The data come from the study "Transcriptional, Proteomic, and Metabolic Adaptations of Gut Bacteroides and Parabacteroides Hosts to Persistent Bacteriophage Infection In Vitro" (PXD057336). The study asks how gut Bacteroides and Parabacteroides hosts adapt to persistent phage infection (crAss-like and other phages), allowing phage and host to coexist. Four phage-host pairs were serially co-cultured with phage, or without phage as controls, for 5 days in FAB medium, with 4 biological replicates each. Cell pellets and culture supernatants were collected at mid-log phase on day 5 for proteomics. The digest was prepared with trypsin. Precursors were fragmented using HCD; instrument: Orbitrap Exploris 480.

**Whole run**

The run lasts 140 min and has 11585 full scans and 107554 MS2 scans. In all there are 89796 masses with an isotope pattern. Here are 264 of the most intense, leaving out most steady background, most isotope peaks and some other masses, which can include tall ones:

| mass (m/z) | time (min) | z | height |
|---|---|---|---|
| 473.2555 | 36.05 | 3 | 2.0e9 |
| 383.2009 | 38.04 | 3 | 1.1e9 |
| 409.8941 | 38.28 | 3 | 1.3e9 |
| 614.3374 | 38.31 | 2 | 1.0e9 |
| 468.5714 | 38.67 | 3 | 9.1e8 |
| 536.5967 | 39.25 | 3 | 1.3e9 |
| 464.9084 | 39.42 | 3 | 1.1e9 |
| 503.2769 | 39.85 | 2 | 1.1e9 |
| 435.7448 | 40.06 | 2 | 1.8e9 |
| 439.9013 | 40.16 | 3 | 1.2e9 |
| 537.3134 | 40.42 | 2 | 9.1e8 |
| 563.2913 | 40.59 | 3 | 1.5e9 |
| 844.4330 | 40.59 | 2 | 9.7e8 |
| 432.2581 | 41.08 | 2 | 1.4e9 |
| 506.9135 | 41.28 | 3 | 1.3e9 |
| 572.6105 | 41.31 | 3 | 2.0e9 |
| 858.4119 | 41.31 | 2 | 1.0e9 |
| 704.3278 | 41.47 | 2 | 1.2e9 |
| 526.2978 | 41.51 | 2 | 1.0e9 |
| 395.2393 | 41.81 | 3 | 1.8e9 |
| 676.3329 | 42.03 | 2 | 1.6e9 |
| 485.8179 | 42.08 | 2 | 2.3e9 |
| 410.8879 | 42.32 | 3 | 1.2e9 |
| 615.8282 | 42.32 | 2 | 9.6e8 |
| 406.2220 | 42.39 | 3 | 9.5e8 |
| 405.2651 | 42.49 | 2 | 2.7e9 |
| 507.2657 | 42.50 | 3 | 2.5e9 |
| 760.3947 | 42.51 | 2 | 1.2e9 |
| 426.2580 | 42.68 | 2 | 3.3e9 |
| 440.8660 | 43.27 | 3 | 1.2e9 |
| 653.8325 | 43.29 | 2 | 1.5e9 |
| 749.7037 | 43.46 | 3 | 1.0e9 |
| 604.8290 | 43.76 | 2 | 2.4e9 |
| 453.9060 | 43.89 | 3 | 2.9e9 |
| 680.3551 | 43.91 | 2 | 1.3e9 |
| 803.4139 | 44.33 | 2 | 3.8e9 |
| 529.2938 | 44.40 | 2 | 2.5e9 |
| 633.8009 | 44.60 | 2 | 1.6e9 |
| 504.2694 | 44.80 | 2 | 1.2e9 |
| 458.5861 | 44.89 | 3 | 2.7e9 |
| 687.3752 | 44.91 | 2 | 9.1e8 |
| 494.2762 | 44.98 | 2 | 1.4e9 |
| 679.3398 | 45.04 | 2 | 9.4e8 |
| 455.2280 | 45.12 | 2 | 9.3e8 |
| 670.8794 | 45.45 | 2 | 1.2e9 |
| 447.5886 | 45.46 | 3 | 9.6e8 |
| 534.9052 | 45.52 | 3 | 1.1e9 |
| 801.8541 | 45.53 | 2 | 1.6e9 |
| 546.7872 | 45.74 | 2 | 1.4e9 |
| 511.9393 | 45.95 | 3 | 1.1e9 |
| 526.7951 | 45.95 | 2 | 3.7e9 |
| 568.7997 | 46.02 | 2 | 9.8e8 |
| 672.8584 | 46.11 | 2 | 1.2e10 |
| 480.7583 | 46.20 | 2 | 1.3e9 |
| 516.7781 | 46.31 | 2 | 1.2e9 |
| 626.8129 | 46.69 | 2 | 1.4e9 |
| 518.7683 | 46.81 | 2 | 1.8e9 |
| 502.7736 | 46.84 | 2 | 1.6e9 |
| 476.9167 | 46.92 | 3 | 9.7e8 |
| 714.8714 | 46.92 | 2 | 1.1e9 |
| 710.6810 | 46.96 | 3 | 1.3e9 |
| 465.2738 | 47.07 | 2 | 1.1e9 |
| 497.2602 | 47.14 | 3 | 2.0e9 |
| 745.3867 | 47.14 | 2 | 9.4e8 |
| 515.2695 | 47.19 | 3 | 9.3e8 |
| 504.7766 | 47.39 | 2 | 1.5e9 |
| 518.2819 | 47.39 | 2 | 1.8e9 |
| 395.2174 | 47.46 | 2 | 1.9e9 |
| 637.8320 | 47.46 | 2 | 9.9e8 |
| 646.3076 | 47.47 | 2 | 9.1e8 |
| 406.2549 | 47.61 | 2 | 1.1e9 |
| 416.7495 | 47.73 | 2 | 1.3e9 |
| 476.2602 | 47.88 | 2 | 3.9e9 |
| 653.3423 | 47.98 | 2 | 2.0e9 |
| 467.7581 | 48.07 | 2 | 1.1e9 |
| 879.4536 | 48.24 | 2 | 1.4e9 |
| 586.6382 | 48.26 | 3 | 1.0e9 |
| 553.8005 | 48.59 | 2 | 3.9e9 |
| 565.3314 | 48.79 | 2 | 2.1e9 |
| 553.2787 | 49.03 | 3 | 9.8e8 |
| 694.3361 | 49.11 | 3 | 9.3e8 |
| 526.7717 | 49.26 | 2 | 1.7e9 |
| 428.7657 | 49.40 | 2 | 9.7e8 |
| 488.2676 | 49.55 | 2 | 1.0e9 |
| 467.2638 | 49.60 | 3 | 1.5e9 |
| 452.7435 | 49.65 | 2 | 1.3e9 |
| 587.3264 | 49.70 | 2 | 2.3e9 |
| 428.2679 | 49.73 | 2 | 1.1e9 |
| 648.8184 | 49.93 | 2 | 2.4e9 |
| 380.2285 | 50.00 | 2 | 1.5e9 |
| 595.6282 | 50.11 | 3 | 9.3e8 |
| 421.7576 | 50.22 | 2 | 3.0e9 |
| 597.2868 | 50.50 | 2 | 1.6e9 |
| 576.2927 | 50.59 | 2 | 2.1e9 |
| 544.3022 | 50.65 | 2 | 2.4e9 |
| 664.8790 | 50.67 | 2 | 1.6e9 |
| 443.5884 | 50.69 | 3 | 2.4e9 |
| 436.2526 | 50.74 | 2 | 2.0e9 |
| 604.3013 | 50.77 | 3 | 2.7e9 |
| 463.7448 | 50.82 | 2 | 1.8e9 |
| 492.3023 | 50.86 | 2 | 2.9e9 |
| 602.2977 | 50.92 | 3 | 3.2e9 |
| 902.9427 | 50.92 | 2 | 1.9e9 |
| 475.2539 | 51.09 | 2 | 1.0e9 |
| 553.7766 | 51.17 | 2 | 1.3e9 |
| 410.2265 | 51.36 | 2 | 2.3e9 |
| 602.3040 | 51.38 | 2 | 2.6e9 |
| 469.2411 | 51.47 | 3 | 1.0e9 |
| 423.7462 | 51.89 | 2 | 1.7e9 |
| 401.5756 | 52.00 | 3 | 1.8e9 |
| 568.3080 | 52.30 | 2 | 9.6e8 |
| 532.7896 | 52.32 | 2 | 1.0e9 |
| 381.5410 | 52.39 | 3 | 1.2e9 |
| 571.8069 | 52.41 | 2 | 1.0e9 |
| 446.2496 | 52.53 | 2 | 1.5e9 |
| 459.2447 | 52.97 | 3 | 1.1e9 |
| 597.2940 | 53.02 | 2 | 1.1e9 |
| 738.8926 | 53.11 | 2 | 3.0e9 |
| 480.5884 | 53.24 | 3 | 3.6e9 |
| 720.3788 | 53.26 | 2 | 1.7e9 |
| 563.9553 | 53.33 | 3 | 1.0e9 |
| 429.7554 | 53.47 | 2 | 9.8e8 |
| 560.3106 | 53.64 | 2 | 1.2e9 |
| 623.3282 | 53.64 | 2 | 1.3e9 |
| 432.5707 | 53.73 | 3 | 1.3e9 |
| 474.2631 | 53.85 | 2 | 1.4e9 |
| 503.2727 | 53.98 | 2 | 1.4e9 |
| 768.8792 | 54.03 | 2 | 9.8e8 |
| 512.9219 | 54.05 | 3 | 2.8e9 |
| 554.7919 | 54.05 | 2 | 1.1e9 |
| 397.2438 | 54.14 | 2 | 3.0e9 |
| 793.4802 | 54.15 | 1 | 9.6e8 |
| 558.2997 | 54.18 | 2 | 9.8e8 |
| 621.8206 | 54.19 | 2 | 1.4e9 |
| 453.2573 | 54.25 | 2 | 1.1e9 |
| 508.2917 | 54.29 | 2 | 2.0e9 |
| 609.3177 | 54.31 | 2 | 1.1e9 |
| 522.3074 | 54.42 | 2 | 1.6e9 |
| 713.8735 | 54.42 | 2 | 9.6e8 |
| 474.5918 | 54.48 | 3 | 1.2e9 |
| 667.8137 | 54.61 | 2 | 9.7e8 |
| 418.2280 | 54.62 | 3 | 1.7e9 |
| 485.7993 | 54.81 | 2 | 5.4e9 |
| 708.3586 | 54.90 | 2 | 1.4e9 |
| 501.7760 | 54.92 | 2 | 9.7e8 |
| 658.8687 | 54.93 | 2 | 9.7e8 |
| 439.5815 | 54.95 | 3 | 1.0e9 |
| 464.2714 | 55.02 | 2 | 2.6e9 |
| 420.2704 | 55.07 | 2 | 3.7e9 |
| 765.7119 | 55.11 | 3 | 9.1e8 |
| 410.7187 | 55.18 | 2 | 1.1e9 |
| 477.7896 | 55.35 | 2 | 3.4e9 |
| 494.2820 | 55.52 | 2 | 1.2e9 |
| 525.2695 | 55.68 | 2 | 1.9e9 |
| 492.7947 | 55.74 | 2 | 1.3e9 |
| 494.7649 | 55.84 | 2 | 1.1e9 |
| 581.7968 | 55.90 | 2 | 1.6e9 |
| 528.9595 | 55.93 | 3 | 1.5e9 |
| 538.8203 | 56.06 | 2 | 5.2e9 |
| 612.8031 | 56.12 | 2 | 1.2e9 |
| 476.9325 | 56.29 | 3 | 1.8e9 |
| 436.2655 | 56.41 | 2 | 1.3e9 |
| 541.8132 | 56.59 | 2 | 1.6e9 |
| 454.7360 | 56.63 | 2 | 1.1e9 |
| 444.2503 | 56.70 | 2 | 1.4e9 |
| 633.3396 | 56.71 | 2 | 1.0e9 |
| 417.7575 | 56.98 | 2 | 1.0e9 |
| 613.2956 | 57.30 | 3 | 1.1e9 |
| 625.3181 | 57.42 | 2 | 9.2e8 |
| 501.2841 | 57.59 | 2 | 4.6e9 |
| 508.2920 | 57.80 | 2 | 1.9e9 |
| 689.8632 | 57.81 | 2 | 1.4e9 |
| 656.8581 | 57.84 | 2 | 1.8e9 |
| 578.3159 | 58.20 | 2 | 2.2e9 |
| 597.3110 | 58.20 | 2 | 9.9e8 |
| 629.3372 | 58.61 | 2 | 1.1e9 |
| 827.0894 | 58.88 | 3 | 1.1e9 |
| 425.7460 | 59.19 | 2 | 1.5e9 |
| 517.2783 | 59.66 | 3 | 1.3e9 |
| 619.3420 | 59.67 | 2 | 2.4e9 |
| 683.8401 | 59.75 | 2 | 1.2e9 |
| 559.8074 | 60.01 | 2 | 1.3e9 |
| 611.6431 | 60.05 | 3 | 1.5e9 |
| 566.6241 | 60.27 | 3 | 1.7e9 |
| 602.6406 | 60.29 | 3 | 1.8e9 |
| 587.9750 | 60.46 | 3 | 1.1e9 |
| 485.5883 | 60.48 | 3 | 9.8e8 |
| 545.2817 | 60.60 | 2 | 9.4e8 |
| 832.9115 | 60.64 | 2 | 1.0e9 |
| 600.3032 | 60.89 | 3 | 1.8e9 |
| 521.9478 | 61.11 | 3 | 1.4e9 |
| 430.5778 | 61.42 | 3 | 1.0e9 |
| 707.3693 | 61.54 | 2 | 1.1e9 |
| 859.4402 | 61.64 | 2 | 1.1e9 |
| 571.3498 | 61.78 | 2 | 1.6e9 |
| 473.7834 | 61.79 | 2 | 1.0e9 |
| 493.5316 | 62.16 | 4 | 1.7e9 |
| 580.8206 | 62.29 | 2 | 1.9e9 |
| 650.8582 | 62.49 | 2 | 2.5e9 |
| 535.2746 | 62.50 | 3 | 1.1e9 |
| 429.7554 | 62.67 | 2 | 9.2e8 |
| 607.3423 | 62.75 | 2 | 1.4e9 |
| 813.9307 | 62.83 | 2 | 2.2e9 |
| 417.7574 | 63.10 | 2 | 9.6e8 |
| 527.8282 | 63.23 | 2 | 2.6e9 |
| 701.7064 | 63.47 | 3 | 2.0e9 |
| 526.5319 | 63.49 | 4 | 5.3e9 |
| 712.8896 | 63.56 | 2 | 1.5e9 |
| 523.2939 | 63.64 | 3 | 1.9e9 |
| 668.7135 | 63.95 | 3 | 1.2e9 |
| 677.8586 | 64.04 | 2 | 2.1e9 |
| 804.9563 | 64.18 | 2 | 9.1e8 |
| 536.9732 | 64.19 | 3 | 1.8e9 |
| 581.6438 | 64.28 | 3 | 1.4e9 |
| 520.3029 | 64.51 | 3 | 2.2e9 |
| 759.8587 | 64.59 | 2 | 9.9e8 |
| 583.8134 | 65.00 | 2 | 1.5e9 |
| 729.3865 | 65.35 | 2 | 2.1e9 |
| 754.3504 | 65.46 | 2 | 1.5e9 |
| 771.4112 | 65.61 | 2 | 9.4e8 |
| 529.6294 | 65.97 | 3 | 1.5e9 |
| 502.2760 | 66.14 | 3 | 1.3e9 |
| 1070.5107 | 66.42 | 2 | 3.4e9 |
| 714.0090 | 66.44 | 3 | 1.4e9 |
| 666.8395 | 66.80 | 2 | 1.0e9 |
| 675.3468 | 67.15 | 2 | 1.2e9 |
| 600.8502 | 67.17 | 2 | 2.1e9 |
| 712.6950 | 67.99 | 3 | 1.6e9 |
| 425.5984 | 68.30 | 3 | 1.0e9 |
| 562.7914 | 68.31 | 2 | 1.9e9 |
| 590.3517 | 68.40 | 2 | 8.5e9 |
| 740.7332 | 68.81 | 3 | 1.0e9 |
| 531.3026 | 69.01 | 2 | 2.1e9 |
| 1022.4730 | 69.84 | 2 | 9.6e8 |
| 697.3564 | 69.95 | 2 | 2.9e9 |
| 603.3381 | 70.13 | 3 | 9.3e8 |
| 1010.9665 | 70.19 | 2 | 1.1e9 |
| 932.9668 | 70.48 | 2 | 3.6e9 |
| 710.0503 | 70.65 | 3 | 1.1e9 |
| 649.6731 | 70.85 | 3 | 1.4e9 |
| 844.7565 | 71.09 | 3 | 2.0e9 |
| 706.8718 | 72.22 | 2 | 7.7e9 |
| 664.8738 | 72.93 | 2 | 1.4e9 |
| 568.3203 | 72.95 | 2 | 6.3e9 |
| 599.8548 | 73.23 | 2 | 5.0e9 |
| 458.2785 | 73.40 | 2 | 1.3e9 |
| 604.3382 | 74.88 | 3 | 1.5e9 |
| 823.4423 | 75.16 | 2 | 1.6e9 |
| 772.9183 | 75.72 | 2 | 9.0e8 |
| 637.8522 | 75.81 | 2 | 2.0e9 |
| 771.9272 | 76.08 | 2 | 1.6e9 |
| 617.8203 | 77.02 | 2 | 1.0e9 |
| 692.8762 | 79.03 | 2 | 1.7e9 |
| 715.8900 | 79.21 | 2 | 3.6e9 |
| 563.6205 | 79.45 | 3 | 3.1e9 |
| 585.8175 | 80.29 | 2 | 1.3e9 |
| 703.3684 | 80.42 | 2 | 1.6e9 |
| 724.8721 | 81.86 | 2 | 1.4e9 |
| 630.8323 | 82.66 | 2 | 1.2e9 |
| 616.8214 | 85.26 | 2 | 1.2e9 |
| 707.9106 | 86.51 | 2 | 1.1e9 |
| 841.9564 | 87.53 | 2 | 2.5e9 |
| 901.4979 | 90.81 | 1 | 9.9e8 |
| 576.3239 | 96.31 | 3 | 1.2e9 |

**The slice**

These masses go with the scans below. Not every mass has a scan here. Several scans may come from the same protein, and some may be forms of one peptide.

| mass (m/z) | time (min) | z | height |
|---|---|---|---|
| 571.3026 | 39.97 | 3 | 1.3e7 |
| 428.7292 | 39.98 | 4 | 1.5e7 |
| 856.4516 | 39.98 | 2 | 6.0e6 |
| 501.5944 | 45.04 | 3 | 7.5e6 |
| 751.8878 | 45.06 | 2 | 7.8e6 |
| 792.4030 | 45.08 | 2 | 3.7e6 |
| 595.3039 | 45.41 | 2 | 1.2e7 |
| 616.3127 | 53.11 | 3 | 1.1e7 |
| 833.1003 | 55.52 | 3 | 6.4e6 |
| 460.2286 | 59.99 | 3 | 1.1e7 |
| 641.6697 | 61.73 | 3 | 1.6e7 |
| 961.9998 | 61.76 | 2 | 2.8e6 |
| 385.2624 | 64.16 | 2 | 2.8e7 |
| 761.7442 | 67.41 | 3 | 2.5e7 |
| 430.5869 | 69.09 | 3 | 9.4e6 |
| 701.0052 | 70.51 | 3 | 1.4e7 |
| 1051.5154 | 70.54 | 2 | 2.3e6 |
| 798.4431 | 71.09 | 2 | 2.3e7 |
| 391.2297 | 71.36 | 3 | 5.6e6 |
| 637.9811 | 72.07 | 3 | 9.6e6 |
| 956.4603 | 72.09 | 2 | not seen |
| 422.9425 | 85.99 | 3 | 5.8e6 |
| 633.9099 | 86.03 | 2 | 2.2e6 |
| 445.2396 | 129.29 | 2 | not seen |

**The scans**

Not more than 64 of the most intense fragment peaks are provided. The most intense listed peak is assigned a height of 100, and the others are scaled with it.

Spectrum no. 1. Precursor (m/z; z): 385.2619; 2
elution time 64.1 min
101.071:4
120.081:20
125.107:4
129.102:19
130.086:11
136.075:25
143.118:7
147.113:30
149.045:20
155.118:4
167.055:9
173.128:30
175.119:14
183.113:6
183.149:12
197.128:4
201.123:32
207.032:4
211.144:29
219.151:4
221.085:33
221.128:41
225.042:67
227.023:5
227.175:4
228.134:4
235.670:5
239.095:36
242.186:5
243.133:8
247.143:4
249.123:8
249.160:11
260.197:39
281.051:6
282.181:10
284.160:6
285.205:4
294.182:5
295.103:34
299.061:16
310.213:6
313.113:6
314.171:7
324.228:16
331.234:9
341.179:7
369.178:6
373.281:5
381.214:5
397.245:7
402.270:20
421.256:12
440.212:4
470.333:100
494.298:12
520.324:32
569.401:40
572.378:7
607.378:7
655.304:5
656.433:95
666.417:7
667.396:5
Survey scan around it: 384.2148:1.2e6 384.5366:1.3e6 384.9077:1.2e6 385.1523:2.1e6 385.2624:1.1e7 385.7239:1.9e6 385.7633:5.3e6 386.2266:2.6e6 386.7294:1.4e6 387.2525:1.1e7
Peptide: LSVPIIK
How sure: 99%
Lower-ranked matches: none in contention
Ion assignments:
129.102  y1-H2O
130.086  y1-NH3
147.113  y1
173.128  a2
183.113  b2-H2O
201.123  b2
235.670  y4++
242.186  y2-H2O
260.197  y2
282.181  b3-H2O
284.160  internal-SVP
285.205  y5++
310.213  internal-VPI
324.228  internal-PII
373.281  y3
397.245  b4
470.333  y4
569.401  y5
656.433  y6

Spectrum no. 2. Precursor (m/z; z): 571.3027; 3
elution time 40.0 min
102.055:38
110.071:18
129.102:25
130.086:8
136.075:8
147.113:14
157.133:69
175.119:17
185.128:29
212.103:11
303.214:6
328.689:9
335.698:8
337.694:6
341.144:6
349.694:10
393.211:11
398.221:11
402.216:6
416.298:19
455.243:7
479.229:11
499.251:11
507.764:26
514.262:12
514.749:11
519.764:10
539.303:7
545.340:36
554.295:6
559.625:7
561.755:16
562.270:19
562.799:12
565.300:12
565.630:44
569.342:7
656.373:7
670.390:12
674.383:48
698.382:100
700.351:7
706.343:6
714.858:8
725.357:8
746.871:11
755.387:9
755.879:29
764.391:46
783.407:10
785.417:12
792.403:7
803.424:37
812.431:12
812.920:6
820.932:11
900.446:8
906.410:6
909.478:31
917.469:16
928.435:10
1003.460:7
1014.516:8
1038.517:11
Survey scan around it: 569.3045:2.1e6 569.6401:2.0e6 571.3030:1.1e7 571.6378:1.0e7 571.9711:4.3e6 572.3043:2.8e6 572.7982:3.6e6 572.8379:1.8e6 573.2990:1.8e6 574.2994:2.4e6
Peptide: ALVREEPNEEELRK
How sure: 99%
Lower-ranked matches: none in contention
Ion assignments:
102.055  imm E
129.102  y1-H2O
130.086  y1-NH3
147.113  y1
157.133  a2
185.128  b2
212.103  internal-PN
303.214  y2
328.689  y5-H2O++
337.694  y5++
341.144  internal-EPN
349.694  b6++
393.211  y6-H2O++
398.221  b7++
402.216  y6++
416.298  y3
455.243  b8++
499.251  y8-NH3++
507.764  y8++
514.262  internal-VREE
519.764  b9++
545.340  y4
565.300  p-H2O+++
565.630  p-NH3+++
569.342  b5
656.373  y5-H2O
670.390  a6
674.383  y5
698.382  b6
706.343  y11-NH3++
714.858  y11++
755.387  y12-H2O++
755.879  y12-NH3++
764.391  y12++
785.417  y6-H2O
803.424  y6
820.932  y13++
900.446  y7-NH3
909.478  b8
917.469  y7
1014.516  y8
1038.517  b9

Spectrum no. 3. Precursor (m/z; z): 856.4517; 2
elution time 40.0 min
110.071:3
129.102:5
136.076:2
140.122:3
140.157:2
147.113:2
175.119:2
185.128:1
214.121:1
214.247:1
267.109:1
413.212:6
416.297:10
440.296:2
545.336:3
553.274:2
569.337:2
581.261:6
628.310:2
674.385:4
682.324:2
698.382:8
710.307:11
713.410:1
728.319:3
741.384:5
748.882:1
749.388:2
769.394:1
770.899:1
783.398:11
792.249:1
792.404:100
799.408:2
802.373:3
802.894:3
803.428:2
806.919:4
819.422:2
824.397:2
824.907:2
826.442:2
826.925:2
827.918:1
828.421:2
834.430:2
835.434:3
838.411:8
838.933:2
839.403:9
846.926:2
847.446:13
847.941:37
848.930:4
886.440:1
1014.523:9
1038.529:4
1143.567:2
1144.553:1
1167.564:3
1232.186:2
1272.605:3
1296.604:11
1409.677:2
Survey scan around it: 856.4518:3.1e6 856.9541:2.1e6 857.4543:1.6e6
The same neutral mass as scan 2, in a different charge state and at about the same time. Recurring here: scan 2's b6, b9, y1, y3, y4, y5, y6 and y8.
Peptide: ALVREEPNEEELRK
How sure: 99%
Lower-ranked matches: none in contention
Ion assignments:
129.102  y1-H2O
147.113  y1
185.128  b2
416.297  y3
440.296  b4
545.336  y4
569.337  b5
674.385  y5
698.382  b6
783.398  b13++
803.428  y6
847.446  p-H2O++
847.941  p-NH3++
1014.523  y8
1038.529  b9
1143.567  y9
1167.564  b10
1272.605  y10
1296.604  b11
1409.677  b12

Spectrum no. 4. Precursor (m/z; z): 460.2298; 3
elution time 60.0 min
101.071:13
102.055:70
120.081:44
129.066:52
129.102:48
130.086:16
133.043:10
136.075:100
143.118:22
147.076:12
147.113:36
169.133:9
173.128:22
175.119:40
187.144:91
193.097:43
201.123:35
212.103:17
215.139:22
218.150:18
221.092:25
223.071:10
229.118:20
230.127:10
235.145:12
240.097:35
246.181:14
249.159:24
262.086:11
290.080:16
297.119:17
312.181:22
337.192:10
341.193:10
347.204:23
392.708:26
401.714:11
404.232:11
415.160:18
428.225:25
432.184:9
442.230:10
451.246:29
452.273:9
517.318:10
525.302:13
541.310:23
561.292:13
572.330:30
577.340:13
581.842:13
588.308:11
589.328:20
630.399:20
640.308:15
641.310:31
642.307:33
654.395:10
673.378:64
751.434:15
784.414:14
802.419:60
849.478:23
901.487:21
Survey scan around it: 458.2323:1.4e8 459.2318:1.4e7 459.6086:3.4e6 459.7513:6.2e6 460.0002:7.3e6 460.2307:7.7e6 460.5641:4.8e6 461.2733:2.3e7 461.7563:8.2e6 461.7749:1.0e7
Peptide: EQGYVETIFHR
How sure: 99%
Lower-ranked matches: none in contention
Ion assignments:
101.071  imm Q
102.055  a1
120.081  imm F
136.075  imm Y
175.119  y1
230.127  y3++
240.097  b2-H2O
297.119  b3-H2O
312.181  y2
337.192  y5++
392.708  y6-H2O++
401.714  y6++
451.246  y7++
561.292  y9++
572.330  y4
673.378  y5
784.414  y6-H2O
802.419  y6
901.487  y7

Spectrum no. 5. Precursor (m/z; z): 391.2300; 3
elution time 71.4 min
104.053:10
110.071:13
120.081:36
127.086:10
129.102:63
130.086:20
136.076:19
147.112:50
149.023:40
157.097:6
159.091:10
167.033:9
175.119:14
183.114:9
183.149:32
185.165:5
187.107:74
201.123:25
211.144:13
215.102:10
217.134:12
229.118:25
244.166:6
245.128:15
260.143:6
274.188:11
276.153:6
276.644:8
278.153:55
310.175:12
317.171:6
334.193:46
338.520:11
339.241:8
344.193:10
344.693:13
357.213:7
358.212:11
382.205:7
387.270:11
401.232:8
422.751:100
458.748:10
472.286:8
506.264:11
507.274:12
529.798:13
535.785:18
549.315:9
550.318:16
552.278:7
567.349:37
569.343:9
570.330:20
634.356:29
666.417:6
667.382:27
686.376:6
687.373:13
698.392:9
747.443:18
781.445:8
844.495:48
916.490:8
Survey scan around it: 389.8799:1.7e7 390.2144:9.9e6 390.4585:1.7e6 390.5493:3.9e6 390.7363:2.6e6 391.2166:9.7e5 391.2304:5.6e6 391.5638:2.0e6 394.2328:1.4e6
Peptide: IDVPIKLDMK
How sure: 99%
Lower-ranked matches: none in contention
Ion assignments:
104.053  imm M
129.102  y1-H2O
130.086  y1-NH3
147.112  y1
201.123  a2
229.118  b2
260.143  y2-H2O
278.153  y2
310.175  b3-H2O
339.241  internal-PIK
357.213  internal-KLD
422.751  y7++
472.286  y8++
506.264  y4
529.798  y9++
567.349  internal-PIKLD
634.356  y5
666.417  b6
698.392  internal-PIKLDM
747.443  y6
844.495  y7

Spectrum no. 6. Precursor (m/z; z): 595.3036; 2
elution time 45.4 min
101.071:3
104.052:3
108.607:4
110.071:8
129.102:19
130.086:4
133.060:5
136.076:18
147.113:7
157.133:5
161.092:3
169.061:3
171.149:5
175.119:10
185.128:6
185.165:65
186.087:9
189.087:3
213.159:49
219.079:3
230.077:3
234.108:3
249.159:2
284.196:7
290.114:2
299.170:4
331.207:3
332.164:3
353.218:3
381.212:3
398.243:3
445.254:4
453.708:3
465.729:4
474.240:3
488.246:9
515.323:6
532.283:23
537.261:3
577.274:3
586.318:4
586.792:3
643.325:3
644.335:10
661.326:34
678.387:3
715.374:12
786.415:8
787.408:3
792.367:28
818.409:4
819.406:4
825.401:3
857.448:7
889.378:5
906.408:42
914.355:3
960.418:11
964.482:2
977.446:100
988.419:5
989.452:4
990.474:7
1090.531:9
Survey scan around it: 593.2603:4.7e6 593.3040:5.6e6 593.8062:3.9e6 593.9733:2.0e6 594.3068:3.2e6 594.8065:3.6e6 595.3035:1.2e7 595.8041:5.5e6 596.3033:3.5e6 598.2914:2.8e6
Peptide: VLANMESNGVR
How sure: 99%
Lower-ranked matches: none in contention
Ion assignments:
104.052  imm M
157.133  internal-LA-CO
175.119  y1
185.128  internal-LA
185.165  a2
186.087  internal-AN
213.159  b2
284.196  b3
299.170  internal-LAN
331.207  y3
381.212  b4-NH3
398.243  b4
445.254  y4
453.708  y8++
532.283  y5
586.792  p-NH3++
661.326  y6
792.367  y7
889.378  y8-NH3
906.408  y8
960.418  y9-NH3
977.446  y9
1090.531  y10

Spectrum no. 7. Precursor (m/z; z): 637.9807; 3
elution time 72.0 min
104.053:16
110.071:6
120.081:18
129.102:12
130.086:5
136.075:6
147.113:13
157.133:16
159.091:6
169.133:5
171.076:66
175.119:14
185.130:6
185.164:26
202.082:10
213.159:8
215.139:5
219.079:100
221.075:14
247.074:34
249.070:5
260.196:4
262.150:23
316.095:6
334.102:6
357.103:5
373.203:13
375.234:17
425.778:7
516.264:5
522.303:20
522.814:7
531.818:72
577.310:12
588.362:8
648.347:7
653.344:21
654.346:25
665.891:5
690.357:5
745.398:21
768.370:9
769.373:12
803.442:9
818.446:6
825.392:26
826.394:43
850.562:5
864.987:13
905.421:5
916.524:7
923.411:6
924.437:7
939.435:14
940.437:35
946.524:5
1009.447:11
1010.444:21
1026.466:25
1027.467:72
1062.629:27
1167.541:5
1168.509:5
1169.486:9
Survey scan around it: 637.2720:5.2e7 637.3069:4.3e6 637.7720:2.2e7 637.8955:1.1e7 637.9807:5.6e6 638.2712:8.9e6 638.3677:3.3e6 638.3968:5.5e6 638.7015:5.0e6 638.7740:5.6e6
Peptide: ENPSHIGVAFDPAGPTFR
How sure: 60%
Lower-ranked matches: none in contention
Ion assignments:
110.071  imm H
120.081  imm F
175.119  y1
373.203  y7++
577.310  y5
648.347  y6
745.398  y7
1167.541  b11
Another precursor seems to contribute: DMSNGDMFLSR [z=2] - b2 247.074, y2 262.150, y3 375.234, y4 522.303, y5 653.344, y6 768.370, y7 825.392, y8 939.435, y9 1026.466

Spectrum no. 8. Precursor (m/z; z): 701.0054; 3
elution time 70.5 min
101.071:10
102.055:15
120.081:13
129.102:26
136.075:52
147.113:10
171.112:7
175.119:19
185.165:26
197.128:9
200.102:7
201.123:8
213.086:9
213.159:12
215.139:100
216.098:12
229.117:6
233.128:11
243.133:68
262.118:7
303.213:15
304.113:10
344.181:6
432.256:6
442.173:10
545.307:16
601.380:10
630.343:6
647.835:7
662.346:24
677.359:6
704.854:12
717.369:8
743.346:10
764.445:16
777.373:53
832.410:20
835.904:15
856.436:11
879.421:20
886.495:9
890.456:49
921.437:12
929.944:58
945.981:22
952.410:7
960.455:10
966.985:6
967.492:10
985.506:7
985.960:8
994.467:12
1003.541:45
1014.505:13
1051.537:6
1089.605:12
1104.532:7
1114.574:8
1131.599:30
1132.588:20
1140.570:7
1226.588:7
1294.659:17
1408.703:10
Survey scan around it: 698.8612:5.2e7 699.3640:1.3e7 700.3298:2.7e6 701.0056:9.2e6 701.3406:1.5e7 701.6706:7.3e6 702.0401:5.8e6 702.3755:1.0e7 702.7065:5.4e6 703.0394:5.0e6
Peptide: LETSDFNYQLIDTEEKR
How sure: 98%
Lower-ranked matches: none in contention
Ion assignments:
101.071  imm Q
102.055  imm E
120.081  imm F
136.075  imm Y
175.119  y1
201.123  internal-ID-CO
215.139  a2
229.117  internal-ID
243.133  b2
262.118  internal-FN
303.213  y2
304.113  internal-TSD
344.181  b3
432.256  y3
647.835  y10++
662.346  y5
704.854  y11++
777.373  y6
835.904  y13++
879.421  y14++
890.456  y7
921.437  y15-NH3++
929.944  y15++
952.410  b8-H2O
985.960  y16-NH3++
994.467  y16++
1003.541  y8
1114.574  y9-NH3
1131.599  y9
1294.659  y10
1408.703  y11
Another precursor seems to contribute: VINLDKDSEPDIYNAIKR [z=3] - b2 213.159, y5 601.380, y6 764.445, b9 1014.505, y9 1089.605, b11 1226.588

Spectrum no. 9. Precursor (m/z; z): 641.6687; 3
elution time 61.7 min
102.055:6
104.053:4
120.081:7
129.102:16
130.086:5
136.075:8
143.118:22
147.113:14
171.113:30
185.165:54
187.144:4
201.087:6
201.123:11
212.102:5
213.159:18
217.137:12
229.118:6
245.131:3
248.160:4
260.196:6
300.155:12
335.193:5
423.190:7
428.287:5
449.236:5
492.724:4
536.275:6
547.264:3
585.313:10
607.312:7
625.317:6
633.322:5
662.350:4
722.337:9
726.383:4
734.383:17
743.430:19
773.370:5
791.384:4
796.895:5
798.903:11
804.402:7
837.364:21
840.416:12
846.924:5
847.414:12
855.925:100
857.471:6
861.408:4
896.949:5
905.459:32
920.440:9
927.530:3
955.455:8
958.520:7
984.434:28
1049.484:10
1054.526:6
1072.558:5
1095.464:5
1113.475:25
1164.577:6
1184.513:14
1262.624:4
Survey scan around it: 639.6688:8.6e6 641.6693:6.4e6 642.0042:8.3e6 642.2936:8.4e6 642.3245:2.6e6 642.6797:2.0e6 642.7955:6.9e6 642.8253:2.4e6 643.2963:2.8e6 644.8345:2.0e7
Peptide: IVNEFRPLYENVNSTK
How sure: 99%
Lower-ranked matches: none in contention
Ion assignments:
102.055  imm E
120.081  imm F
129.102  y1-H2O
130.086  y1-NH3
136.075  imm Y
147.113  y1
185.165  a2
213.159  b2
248.160  y2
335.193  y3
449.236  y4
547.264  internal-NEFR
662.350  y6
734.383  y12++
791.384  y7
798.903  y13++
846.924  y14-H2O++
847.414  y14-NH3++
855.925  y14++
896.949  y15-NH3++
905.459  y15++
Another precursor seems to contribute: VAEFDDALM(+15.99)EK [z=2] - b2 171.113, b3 300.155, y3 423.190, y4 536.275, y5 607.312, y6 722.337, y7 837.364, y8 984.434, y9 1113.475, y10 1184.513

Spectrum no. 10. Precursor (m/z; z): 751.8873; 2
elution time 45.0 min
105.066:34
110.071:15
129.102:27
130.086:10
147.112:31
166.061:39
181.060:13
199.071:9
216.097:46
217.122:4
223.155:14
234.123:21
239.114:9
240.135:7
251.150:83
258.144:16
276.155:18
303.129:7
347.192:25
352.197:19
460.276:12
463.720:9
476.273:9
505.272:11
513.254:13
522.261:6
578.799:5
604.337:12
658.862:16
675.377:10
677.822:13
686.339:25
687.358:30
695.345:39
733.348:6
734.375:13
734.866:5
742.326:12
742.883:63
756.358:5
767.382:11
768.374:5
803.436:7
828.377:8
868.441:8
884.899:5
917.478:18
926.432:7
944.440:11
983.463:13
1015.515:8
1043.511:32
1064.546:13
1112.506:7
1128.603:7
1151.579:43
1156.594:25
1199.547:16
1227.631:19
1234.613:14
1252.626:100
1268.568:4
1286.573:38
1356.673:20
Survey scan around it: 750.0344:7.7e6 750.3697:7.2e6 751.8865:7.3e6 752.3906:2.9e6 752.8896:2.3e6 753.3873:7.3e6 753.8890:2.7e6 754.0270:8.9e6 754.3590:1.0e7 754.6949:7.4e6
Peptide: IHTSFNQAVTATGR
How sure: 99%
Lower-ranked matches: none in contention
Ion assignments:
110.071  imm H
223.155  a2
239.114  internal-HT
251.150  b2
352.197  b3
505.272  y5
604.337  y6
675.377  y7
686.339  y13-H2O++
695.345  y13++
742.883  p-H2O++
803.436  y8
917.478  y9
1064.546  y10
1151.579  y11
1234.613  y12-H2O
1252.626  y12

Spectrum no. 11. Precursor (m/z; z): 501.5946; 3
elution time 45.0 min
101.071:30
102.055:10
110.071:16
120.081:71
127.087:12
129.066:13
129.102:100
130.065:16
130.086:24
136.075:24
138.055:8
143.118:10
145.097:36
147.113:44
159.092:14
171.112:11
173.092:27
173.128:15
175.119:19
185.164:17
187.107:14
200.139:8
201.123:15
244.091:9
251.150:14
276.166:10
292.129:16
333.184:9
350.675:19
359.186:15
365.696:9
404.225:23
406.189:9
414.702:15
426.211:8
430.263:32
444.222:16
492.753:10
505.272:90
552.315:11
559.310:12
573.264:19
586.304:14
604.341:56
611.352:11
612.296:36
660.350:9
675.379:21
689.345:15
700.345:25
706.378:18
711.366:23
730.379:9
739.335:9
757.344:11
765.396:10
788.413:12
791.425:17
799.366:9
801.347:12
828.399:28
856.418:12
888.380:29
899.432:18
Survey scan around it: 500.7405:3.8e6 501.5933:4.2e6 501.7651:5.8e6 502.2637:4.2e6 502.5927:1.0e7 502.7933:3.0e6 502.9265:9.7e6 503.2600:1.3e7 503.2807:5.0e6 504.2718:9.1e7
Same neutral mass as scan 10, at another charge and at about the same time. The peaks in common include scan 10's b2, y5, y6 and y7.
Peptide: IHTSFNQAVTATGR
How sure: 99%
Lower-ranked matches: none in contention
Ion assignments:
101.071  imm Q
110.071  imm H
120.081  imm F
175.119  y1
251.150  b2
333.184  y3
350.675  b6++
404.225  y4
406.189  b7-NH3++
414.702  b7++
505.272  y5
586.304  b5
604.341  y6
675.379  y7
700.345  b6
828.399  b7
899.432  b8

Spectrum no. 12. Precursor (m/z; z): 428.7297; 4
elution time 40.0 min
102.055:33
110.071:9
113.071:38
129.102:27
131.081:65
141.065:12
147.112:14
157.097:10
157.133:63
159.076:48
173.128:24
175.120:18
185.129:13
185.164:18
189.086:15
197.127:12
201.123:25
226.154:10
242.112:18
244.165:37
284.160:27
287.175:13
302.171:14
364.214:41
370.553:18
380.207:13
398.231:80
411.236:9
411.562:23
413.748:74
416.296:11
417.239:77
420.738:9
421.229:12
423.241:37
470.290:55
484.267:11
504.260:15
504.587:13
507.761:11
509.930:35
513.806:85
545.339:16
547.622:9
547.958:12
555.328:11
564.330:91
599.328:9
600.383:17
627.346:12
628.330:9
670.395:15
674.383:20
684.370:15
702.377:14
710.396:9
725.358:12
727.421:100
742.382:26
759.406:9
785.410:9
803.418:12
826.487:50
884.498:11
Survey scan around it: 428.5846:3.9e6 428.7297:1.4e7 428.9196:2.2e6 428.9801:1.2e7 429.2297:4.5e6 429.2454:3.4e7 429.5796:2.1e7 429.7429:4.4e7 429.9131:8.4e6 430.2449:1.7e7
The same neutral mass as scan 3, in a different charge state and at about the same time. The peaks in common include that scan's b2, y1, y3, y4, y5 and y6.
Peptide: ALVREEPNEEELRK
How sure: 90%
Lower-ranked matches: none in contention
Ion assignments:
102.055  imm E
129.102  y1-H2O
147.112  y1
157.133  a2
185.129  b2
416.296  y3
507.761  y8++
509.930  y12+++
545.339  y4
547.622  y13+++
547.958  y13+++ M+1
674.383  y5
785.410  y6-H2O
803.418  y6

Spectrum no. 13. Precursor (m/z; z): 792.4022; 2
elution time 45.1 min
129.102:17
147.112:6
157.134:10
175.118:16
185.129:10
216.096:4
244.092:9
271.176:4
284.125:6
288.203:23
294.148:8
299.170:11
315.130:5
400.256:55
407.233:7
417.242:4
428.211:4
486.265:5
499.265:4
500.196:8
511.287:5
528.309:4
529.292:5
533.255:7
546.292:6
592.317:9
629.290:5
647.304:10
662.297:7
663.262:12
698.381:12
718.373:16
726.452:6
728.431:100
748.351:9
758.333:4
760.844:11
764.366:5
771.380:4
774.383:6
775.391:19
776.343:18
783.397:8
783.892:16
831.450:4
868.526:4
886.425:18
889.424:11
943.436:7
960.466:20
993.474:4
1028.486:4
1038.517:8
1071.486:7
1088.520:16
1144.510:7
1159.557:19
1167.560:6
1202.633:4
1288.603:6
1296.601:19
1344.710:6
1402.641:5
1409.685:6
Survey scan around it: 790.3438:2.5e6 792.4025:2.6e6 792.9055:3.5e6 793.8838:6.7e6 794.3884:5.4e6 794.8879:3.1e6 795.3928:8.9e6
Against scan 2, the neutral mass is about 128.10 Da lighter. The peaks in common include scan 2's b2, b6 and b9. Shifted by that mass: scan 2's y2 to 175.118 (y1 here), y3 to 288.203 (y2 here), y4 to 417.242 (y3 here), y5 to 546.292 (y4 here), y8 to 886.425 (y7 here).
Peptide: ALVREEPNEEELR
How sure: 99%
Lower-ranked matches: none in contention
Ion assignments:
157.134  a2
175.118  y1
185.129  b2
271.176  y2-NH3
288.203  y2
417.242  y3
546.292  y4
698.381  b6
783.397  p-H2O++
783.892  p-NH3++
886.425  y7
1038.517  b9
1144.510  y9
1167.560  b10
1296.601  b11
1409.685  b12

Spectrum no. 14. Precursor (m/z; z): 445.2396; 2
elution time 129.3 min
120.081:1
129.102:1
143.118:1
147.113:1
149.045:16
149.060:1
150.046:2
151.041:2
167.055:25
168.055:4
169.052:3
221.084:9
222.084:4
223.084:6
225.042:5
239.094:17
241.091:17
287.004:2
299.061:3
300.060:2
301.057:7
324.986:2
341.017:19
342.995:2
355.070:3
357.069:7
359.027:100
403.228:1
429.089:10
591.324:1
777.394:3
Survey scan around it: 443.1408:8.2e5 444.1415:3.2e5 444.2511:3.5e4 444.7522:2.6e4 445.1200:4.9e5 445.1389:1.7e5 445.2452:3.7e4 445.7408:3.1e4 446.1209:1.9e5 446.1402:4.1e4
Peptide: TSANLDIR
How sure: 25%
Lower-ranked matches: none in contention
Ion assignments:
403.228  y3

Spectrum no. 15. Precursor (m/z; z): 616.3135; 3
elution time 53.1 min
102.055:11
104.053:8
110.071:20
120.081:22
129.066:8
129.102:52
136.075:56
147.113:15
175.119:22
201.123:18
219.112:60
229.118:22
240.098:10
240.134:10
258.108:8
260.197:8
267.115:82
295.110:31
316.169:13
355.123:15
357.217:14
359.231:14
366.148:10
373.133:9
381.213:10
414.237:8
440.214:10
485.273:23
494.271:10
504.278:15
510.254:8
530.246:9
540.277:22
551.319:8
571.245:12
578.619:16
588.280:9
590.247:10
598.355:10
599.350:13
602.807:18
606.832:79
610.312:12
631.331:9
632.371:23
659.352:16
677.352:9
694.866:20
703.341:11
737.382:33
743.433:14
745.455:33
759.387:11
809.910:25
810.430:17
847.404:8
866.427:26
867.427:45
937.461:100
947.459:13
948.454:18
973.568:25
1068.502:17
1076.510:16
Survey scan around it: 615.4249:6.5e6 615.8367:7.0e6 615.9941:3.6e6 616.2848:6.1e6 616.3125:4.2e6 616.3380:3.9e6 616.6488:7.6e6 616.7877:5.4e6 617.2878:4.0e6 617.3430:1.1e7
Peptide: IDTEALKQTSEHFTAR
How sure: 99%
Lower-ranked matches: none in contention
Ion assignments:
102.055  imm E
110.071  imm H
120.081  imm F
175.119  y1
201.123  a2
229.118  b2
316.169  y5++
494.271  y4
530.246  b5
540.277  y14+++
578.619  y15+++
602.807  y10++
610.312  p-H2O+++
631.331  y5
659.352  y11++
694.866  y12++
759.387  y13++
809.910  y14++
847.404  y7
867.427  y15++
948.454  y8
1076.510  y9
Another precursor seems to contribute: YMAEGAVEYAK [z=2] - y1 147.113, b2 295.110, b3 366.148, y3 381.213, y4 510.254, y7 737.382, y8 866.427, y9 937.461, y10 1068.502

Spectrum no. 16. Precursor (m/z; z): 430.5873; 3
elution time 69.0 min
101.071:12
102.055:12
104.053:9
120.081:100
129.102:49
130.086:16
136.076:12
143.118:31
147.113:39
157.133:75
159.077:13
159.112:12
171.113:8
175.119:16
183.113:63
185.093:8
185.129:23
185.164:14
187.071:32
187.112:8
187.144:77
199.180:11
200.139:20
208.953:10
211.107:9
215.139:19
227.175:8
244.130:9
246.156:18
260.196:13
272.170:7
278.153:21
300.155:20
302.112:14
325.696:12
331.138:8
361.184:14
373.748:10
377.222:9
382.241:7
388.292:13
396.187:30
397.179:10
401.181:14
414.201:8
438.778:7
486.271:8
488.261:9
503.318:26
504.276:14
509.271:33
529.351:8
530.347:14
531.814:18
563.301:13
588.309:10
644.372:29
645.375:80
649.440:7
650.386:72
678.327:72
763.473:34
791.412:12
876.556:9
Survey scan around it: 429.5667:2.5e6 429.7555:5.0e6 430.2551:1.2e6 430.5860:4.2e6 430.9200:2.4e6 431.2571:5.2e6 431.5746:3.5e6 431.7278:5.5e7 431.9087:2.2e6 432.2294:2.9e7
Peptide: QVGEILFDKLK
How sure: 99%
Lower-ranked matches: none in contention
Ion assignments:
101.071  a1
102.055  imm E
120.081  imm F
129.102  y1-H2O
130.086  y1-NH3
147.113  y1
200.139  a2
211.107  b2-NH3
260.196  y2
300.155  internal-GEI
325.696  y5++
382.241  y6++
388.292  y3
396.187  b4-H2O
414.201  b4
438.778  y7++
503.318  y4
509.271  b5-H2O
531.814  y9++
645.375  p++
650.386  y5
763.473  y6
876.556  y7

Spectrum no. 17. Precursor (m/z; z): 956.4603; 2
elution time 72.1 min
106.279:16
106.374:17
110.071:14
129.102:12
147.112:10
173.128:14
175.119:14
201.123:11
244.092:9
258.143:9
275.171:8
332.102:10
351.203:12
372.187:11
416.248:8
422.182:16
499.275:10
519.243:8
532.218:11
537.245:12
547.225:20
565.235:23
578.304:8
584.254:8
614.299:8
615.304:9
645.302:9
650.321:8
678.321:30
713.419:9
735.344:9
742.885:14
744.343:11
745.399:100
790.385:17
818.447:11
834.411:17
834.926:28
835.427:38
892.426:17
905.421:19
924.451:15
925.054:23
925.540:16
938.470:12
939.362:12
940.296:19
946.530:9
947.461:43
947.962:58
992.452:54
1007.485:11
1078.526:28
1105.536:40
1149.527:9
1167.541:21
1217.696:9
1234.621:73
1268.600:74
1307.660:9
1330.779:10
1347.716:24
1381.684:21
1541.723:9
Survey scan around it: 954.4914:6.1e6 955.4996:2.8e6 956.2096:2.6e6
Peptide: ENPSHIGVAFDPAGPTFR
How sure: 90%
Lower-ranked matches: none in contention
Ion assignments:
110.071  imm H
175.119  y1
244.092  b2
537.245  a5
547.225  b5-H2O
565.235  b5
650.321  a6
678.321  b6
735.344  b7
742.885  y14++
745.399  y7
834.411  b8
834.926  y16++
835.427  y16++ M+1
947.461  p-H2O++
947.962  p-NH3++
1007.485  y9
1078.526  y10
1149.527  b11-H2O
1167.541  b11
1234.621  y12
1347.716  y13
Another precursor seems to contribute: SLGNC(+57.02)IYLSDSADEIQK [z=2] - y1 147.112, b2 201.123, b3 258.143, y2 275.171, b4 372.187, b5 532.218, b6 645.302, y8 905.421, y9 992.452, y10 1105.536, y11 1268.600, y12 1381.684, y13 1541.723

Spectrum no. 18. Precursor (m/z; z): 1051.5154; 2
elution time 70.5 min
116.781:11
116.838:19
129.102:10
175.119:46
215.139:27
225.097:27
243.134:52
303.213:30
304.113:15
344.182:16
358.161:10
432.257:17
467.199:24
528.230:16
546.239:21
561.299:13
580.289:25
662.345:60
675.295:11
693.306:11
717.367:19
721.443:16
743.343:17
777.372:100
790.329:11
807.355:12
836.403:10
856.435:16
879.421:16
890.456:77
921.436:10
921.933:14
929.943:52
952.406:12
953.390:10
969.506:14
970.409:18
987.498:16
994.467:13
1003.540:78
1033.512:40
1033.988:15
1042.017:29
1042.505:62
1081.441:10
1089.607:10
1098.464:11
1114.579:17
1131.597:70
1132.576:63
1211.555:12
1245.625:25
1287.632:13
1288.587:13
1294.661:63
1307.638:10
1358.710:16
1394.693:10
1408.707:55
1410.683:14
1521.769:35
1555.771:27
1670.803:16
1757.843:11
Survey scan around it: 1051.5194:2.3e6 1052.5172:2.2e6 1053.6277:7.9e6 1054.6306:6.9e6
Peptide: LETSDFNYQLIDTEEKR at M+1
How sure: 99%
Lower-ranked matches: none in contention
Ion assignments:
175.119  y1
215.139  a2
243.134  b2
303.213  y2
304.113  internal-TSD
344.182  b3
432.257  y3
528.230  b5-H2O
546.239  b5
561.299  y4
662.345  y5
675.295  b6-H2O
693.306  b6
777.372  y6
790.329  b7-NH3
807.355  b7
879.421  y14++
890.456  y7
921.436  y15-NH3++
921.933  y15-NH3++ M+1
929.943  y15++
952.406  b8-H2O
953.390  b8-NH3
970.409  b8
994.467  y16++
1003.540  y8
1081.441  b9-NH3
1098.464  b9
1114.579  y9-NH3
1131.597  y9
1211.555  b10
1294.661  y10
1408.707  y11
1555.771  y12
1670.803  y13
1757.843  y14

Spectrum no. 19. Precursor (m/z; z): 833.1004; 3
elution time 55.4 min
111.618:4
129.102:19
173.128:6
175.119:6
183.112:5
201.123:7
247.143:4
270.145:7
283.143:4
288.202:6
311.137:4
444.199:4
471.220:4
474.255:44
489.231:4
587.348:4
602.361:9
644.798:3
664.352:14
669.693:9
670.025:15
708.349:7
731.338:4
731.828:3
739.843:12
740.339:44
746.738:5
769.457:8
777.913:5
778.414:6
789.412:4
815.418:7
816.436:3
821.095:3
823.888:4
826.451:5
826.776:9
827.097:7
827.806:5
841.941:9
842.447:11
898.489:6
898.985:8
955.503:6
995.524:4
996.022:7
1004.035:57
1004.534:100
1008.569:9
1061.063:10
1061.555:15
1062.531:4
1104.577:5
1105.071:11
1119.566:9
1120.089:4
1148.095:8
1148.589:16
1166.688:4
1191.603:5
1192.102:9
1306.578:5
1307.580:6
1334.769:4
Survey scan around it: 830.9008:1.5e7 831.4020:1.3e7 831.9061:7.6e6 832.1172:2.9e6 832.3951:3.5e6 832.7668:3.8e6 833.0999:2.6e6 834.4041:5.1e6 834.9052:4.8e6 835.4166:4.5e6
Peptide: LSSSNPNLQNIPIRDEDGKEIR at M+2
How sure: 98%
Lower-ranked matches: none in contention
Ion assignments:
173.128  a2
175.119  y1
183.112  b2-H2O
201.123  b2
270.145  b3-H2O
288.202  y2
471.220  b5-H2O
489.231  b5
602.361  y5
664.352  y11++
777.913  y13++
778.414  y13++ M+1
816.436  b15-H2O++
841.941  y14++
842.447  y14++ M+1
898.489  y15++
898.985  y15++ M+1
955.503  y16++
995.524  y17-NH3++
996.022  y17-NH3++ M+1
1004.035  y17++
1004.534  y17++ M+1
1061.063  y18++
1104.577  y19++
1105.071  y19++ M+1
1148.095  y20++
1148.589  y20++ M+1
1191.603  y21++
1192.102  y21++ M+1

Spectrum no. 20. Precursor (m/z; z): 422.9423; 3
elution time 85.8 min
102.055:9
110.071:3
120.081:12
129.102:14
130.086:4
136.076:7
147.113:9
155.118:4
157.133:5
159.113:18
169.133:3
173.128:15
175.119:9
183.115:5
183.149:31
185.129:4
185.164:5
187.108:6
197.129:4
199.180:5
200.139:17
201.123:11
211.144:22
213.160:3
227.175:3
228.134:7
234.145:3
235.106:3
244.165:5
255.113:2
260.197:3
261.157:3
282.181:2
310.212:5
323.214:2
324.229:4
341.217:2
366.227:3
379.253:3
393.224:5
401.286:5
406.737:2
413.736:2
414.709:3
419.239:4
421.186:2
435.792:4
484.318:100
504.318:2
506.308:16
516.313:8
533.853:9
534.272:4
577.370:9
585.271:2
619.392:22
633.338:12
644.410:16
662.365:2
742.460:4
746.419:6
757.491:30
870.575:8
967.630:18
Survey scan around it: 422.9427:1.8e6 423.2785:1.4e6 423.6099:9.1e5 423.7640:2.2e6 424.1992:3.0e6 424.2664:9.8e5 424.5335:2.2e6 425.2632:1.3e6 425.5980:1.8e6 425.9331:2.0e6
Against scan 1, this peptide measures about 497.30 Da heavier. Recurring here: that scan's b2. Shifted by that mass, divided by the ion's charge: that scan's y1 to 644.410 (y5 here), y2 to 757.491 (y6 here), y3 to 870.575 (y7 here), y4 to 967.630 (y8 here), y4++ to 484.318 (y8++ here).
Peptide: LSVPIIKDIIR
How sure: 99%
Lower-ranked matches: none in contention
Ion assignments:
159.113  internal-SV-CO
169.133  internal-VP-CO
173.128  a2
175.119  y1
183.115  b2-H2O
183.149  internal-PI-CO
187.108  internal-SV
197.129  internal-VP
199.180  internal-II-CO
201.123  b2
211.144  internal-PI
227.175  internal-II
282.181  b3-H2O
310.212  internal-VPI
323.214  y8+++
324.229  internal-PII
379.253  y6++
401.286  y3
435.792  y7++
484.318  y8++
516.313  y4
533.853  y9++
577.370  y10++
644.410  y5
757.491  y6
870.575  y7
967.630  y8
Another precursor seems to contribute: NLILFAR [z=2] - b2 228.134, b3 341.217, y3 393.224, y4 506.308, y5 619.392

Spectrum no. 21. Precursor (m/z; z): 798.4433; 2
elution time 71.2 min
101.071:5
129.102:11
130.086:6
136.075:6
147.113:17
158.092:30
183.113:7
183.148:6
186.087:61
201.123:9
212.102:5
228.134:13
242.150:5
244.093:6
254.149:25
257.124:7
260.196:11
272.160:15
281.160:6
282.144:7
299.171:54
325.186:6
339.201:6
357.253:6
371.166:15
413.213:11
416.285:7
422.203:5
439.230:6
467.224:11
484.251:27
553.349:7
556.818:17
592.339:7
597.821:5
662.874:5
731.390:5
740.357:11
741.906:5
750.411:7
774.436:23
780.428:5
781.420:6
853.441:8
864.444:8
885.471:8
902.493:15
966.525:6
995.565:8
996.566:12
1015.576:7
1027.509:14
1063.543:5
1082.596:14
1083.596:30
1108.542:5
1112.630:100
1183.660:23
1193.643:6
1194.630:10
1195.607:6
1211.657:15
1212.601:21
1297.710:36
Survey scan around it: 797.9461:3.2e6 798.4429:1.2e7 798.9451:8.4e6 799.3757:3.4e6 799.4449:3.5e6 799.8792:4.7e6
Peptide: NAINAPIQGSAADIIK
How sure: 99%
Lower-ranked matches: none in contention
Ion assignments:
101.071  imm Q
129.102  y1-H2O
130.086  y1-NH3
147.113  y1
158.092  a2
186.087  b2
228.134  internal-IN
242.150  internal-IQ
260.196  y2
281.160  b3-H2O
282.144  b3-NH3
299.171  b3
339.201  internal-PIQ
413.213  b4
467.224  b5-NH3
484.251  b5
556.818  y11++
592.339  y12++
774.436  y8
885.471  y9-NH3
902.493  y9
1015.576  y10
1112.630  y11
1183.660  y12
1297.710  y13

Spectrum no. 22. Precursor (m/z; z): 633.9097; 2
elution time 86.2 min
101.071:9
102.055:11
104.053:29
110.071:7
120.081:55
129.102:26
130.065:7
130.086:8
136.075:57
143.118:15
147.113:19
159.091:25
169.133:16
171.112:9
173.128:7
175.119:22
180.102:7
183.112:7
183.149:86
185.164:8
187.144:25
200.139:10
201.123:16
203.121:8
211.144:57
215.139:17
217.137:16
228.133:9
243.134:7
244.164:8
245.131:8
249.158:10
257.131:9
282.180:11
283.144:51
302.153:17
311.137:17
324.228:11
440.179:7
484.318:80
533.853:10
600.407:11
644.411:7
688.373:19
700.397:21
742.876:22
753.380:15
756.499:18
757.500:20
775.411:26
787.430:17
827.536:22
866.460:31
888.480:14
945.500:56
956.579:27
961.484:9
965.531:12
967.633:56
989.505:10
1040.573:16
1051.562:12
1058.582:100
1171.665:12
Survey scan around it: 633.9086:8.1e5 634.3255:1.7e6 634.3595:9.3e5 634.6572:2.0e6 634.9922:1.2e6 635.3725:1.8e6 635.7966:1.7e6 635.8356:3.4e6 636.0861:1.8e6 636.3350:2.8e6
Same neutral mass as scan 20, at another charge and at about the same time. Shared peaks include that scan's b2, y1, y5, y6, y8, y8++ and y9++.
Peptide: LSVPIIKDIIR
How sure: 99%
Lower-ranked matches: none in contention
Ion assignments:
173.128  a2
175.119  y1
183.112  b2-H2O
201.123  b2
282.180  b3-H2O
484.318  y8++
533.853  y9++
644.411  y5
757.500  y6
967.633  y8
Another precursor seems to contribute: FYEAGVGAIVLK [z=2] - y1 147.113, b2 311.137, b3 440.179, y6 600.407, y8 756.499, y9 827.536, y10 956.579

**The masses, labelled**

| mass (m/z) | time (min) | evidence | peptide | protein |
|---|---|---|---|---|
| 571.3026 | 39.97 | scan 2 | ALVREEPNEEELRK | polA |
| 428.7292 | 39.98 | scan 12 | ALVREEPNEEELRK | polA |
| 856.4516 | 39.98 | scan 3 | ALVREEPNEEELRK | polA |
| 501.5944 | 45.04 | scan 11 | IHTSFNQAVTATGR | polA |
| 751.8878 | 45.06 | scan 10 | IHTSFNQAVTATGR | polA |
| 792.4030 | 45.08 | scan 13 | ALVREEPNEEELR | polA |
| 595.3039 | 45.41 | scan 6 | VLANMESNGVR | polA |
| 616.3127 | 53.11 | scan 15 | IDTEALKQTSEHFTAR | polA |
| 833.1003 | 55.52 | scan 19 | LSSSNPNLQNIPIRDEDGKEIR at M+2 | polA |
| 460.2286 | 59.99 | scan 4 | EQGYVETIFHR | polA |
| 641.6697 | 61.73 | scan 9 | IVNEFRPLYENVNSTK | polA |
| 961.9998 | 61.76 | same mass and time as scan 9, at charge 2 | IVNEFRPLYENVNSTK | polA |
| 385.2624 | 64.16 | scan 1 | LSVPIIK | polA |
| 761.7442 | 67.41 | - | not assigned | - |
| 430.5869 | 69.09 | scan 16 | QVGEILFDKLK | polA |
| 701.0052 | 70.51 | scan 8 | LETSDFNYQLIDTEEKR | polA |
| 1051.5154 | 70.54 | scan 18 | LETSDFNYQLIDTEEKR at M+1 | polA |
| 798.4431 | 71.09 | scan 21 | NAINAPIQGSAADIIK | polA |
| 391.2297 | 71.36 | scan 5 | IDVPIKLDMK | polA |
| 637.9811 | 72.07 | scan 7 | ENPSHIGVAFDPAGPTFR (uncertain) | polA, if the peptide is right |
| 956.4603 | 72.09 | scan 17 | ENPSHIGVAFDPAGPTFR | polA |
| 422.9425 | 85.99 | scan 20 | LSVPIIKDIIR | polA |
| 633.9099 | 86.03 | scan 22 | LSVPIIKDIIR | polA |
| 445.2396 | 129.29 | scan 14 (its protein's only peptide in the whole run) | TSANLDIR (only a guess) | RHS repeat-associated core domain-containing protein (A0A6A2RNE7), if the peptide is right (rests on one peptide) |

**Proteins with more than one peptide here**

- Scans 1, 2, 3, 4, 5, 6, 8, 9, 10, 11, 12, 13, 15, 16, 17, 18, 19, 20, 21 and 22: 15 peptides of DNA polymerase I (polA, A0AAQ0LTH3, Bacteroides intestinalis). These scans cover residues 53-70, 90-100, 251-274, 342-358, 414-429, 548-574, 597-607, 668-703, 824-834 and 855-870 of its 941 residues. Scan 7 may belong here too.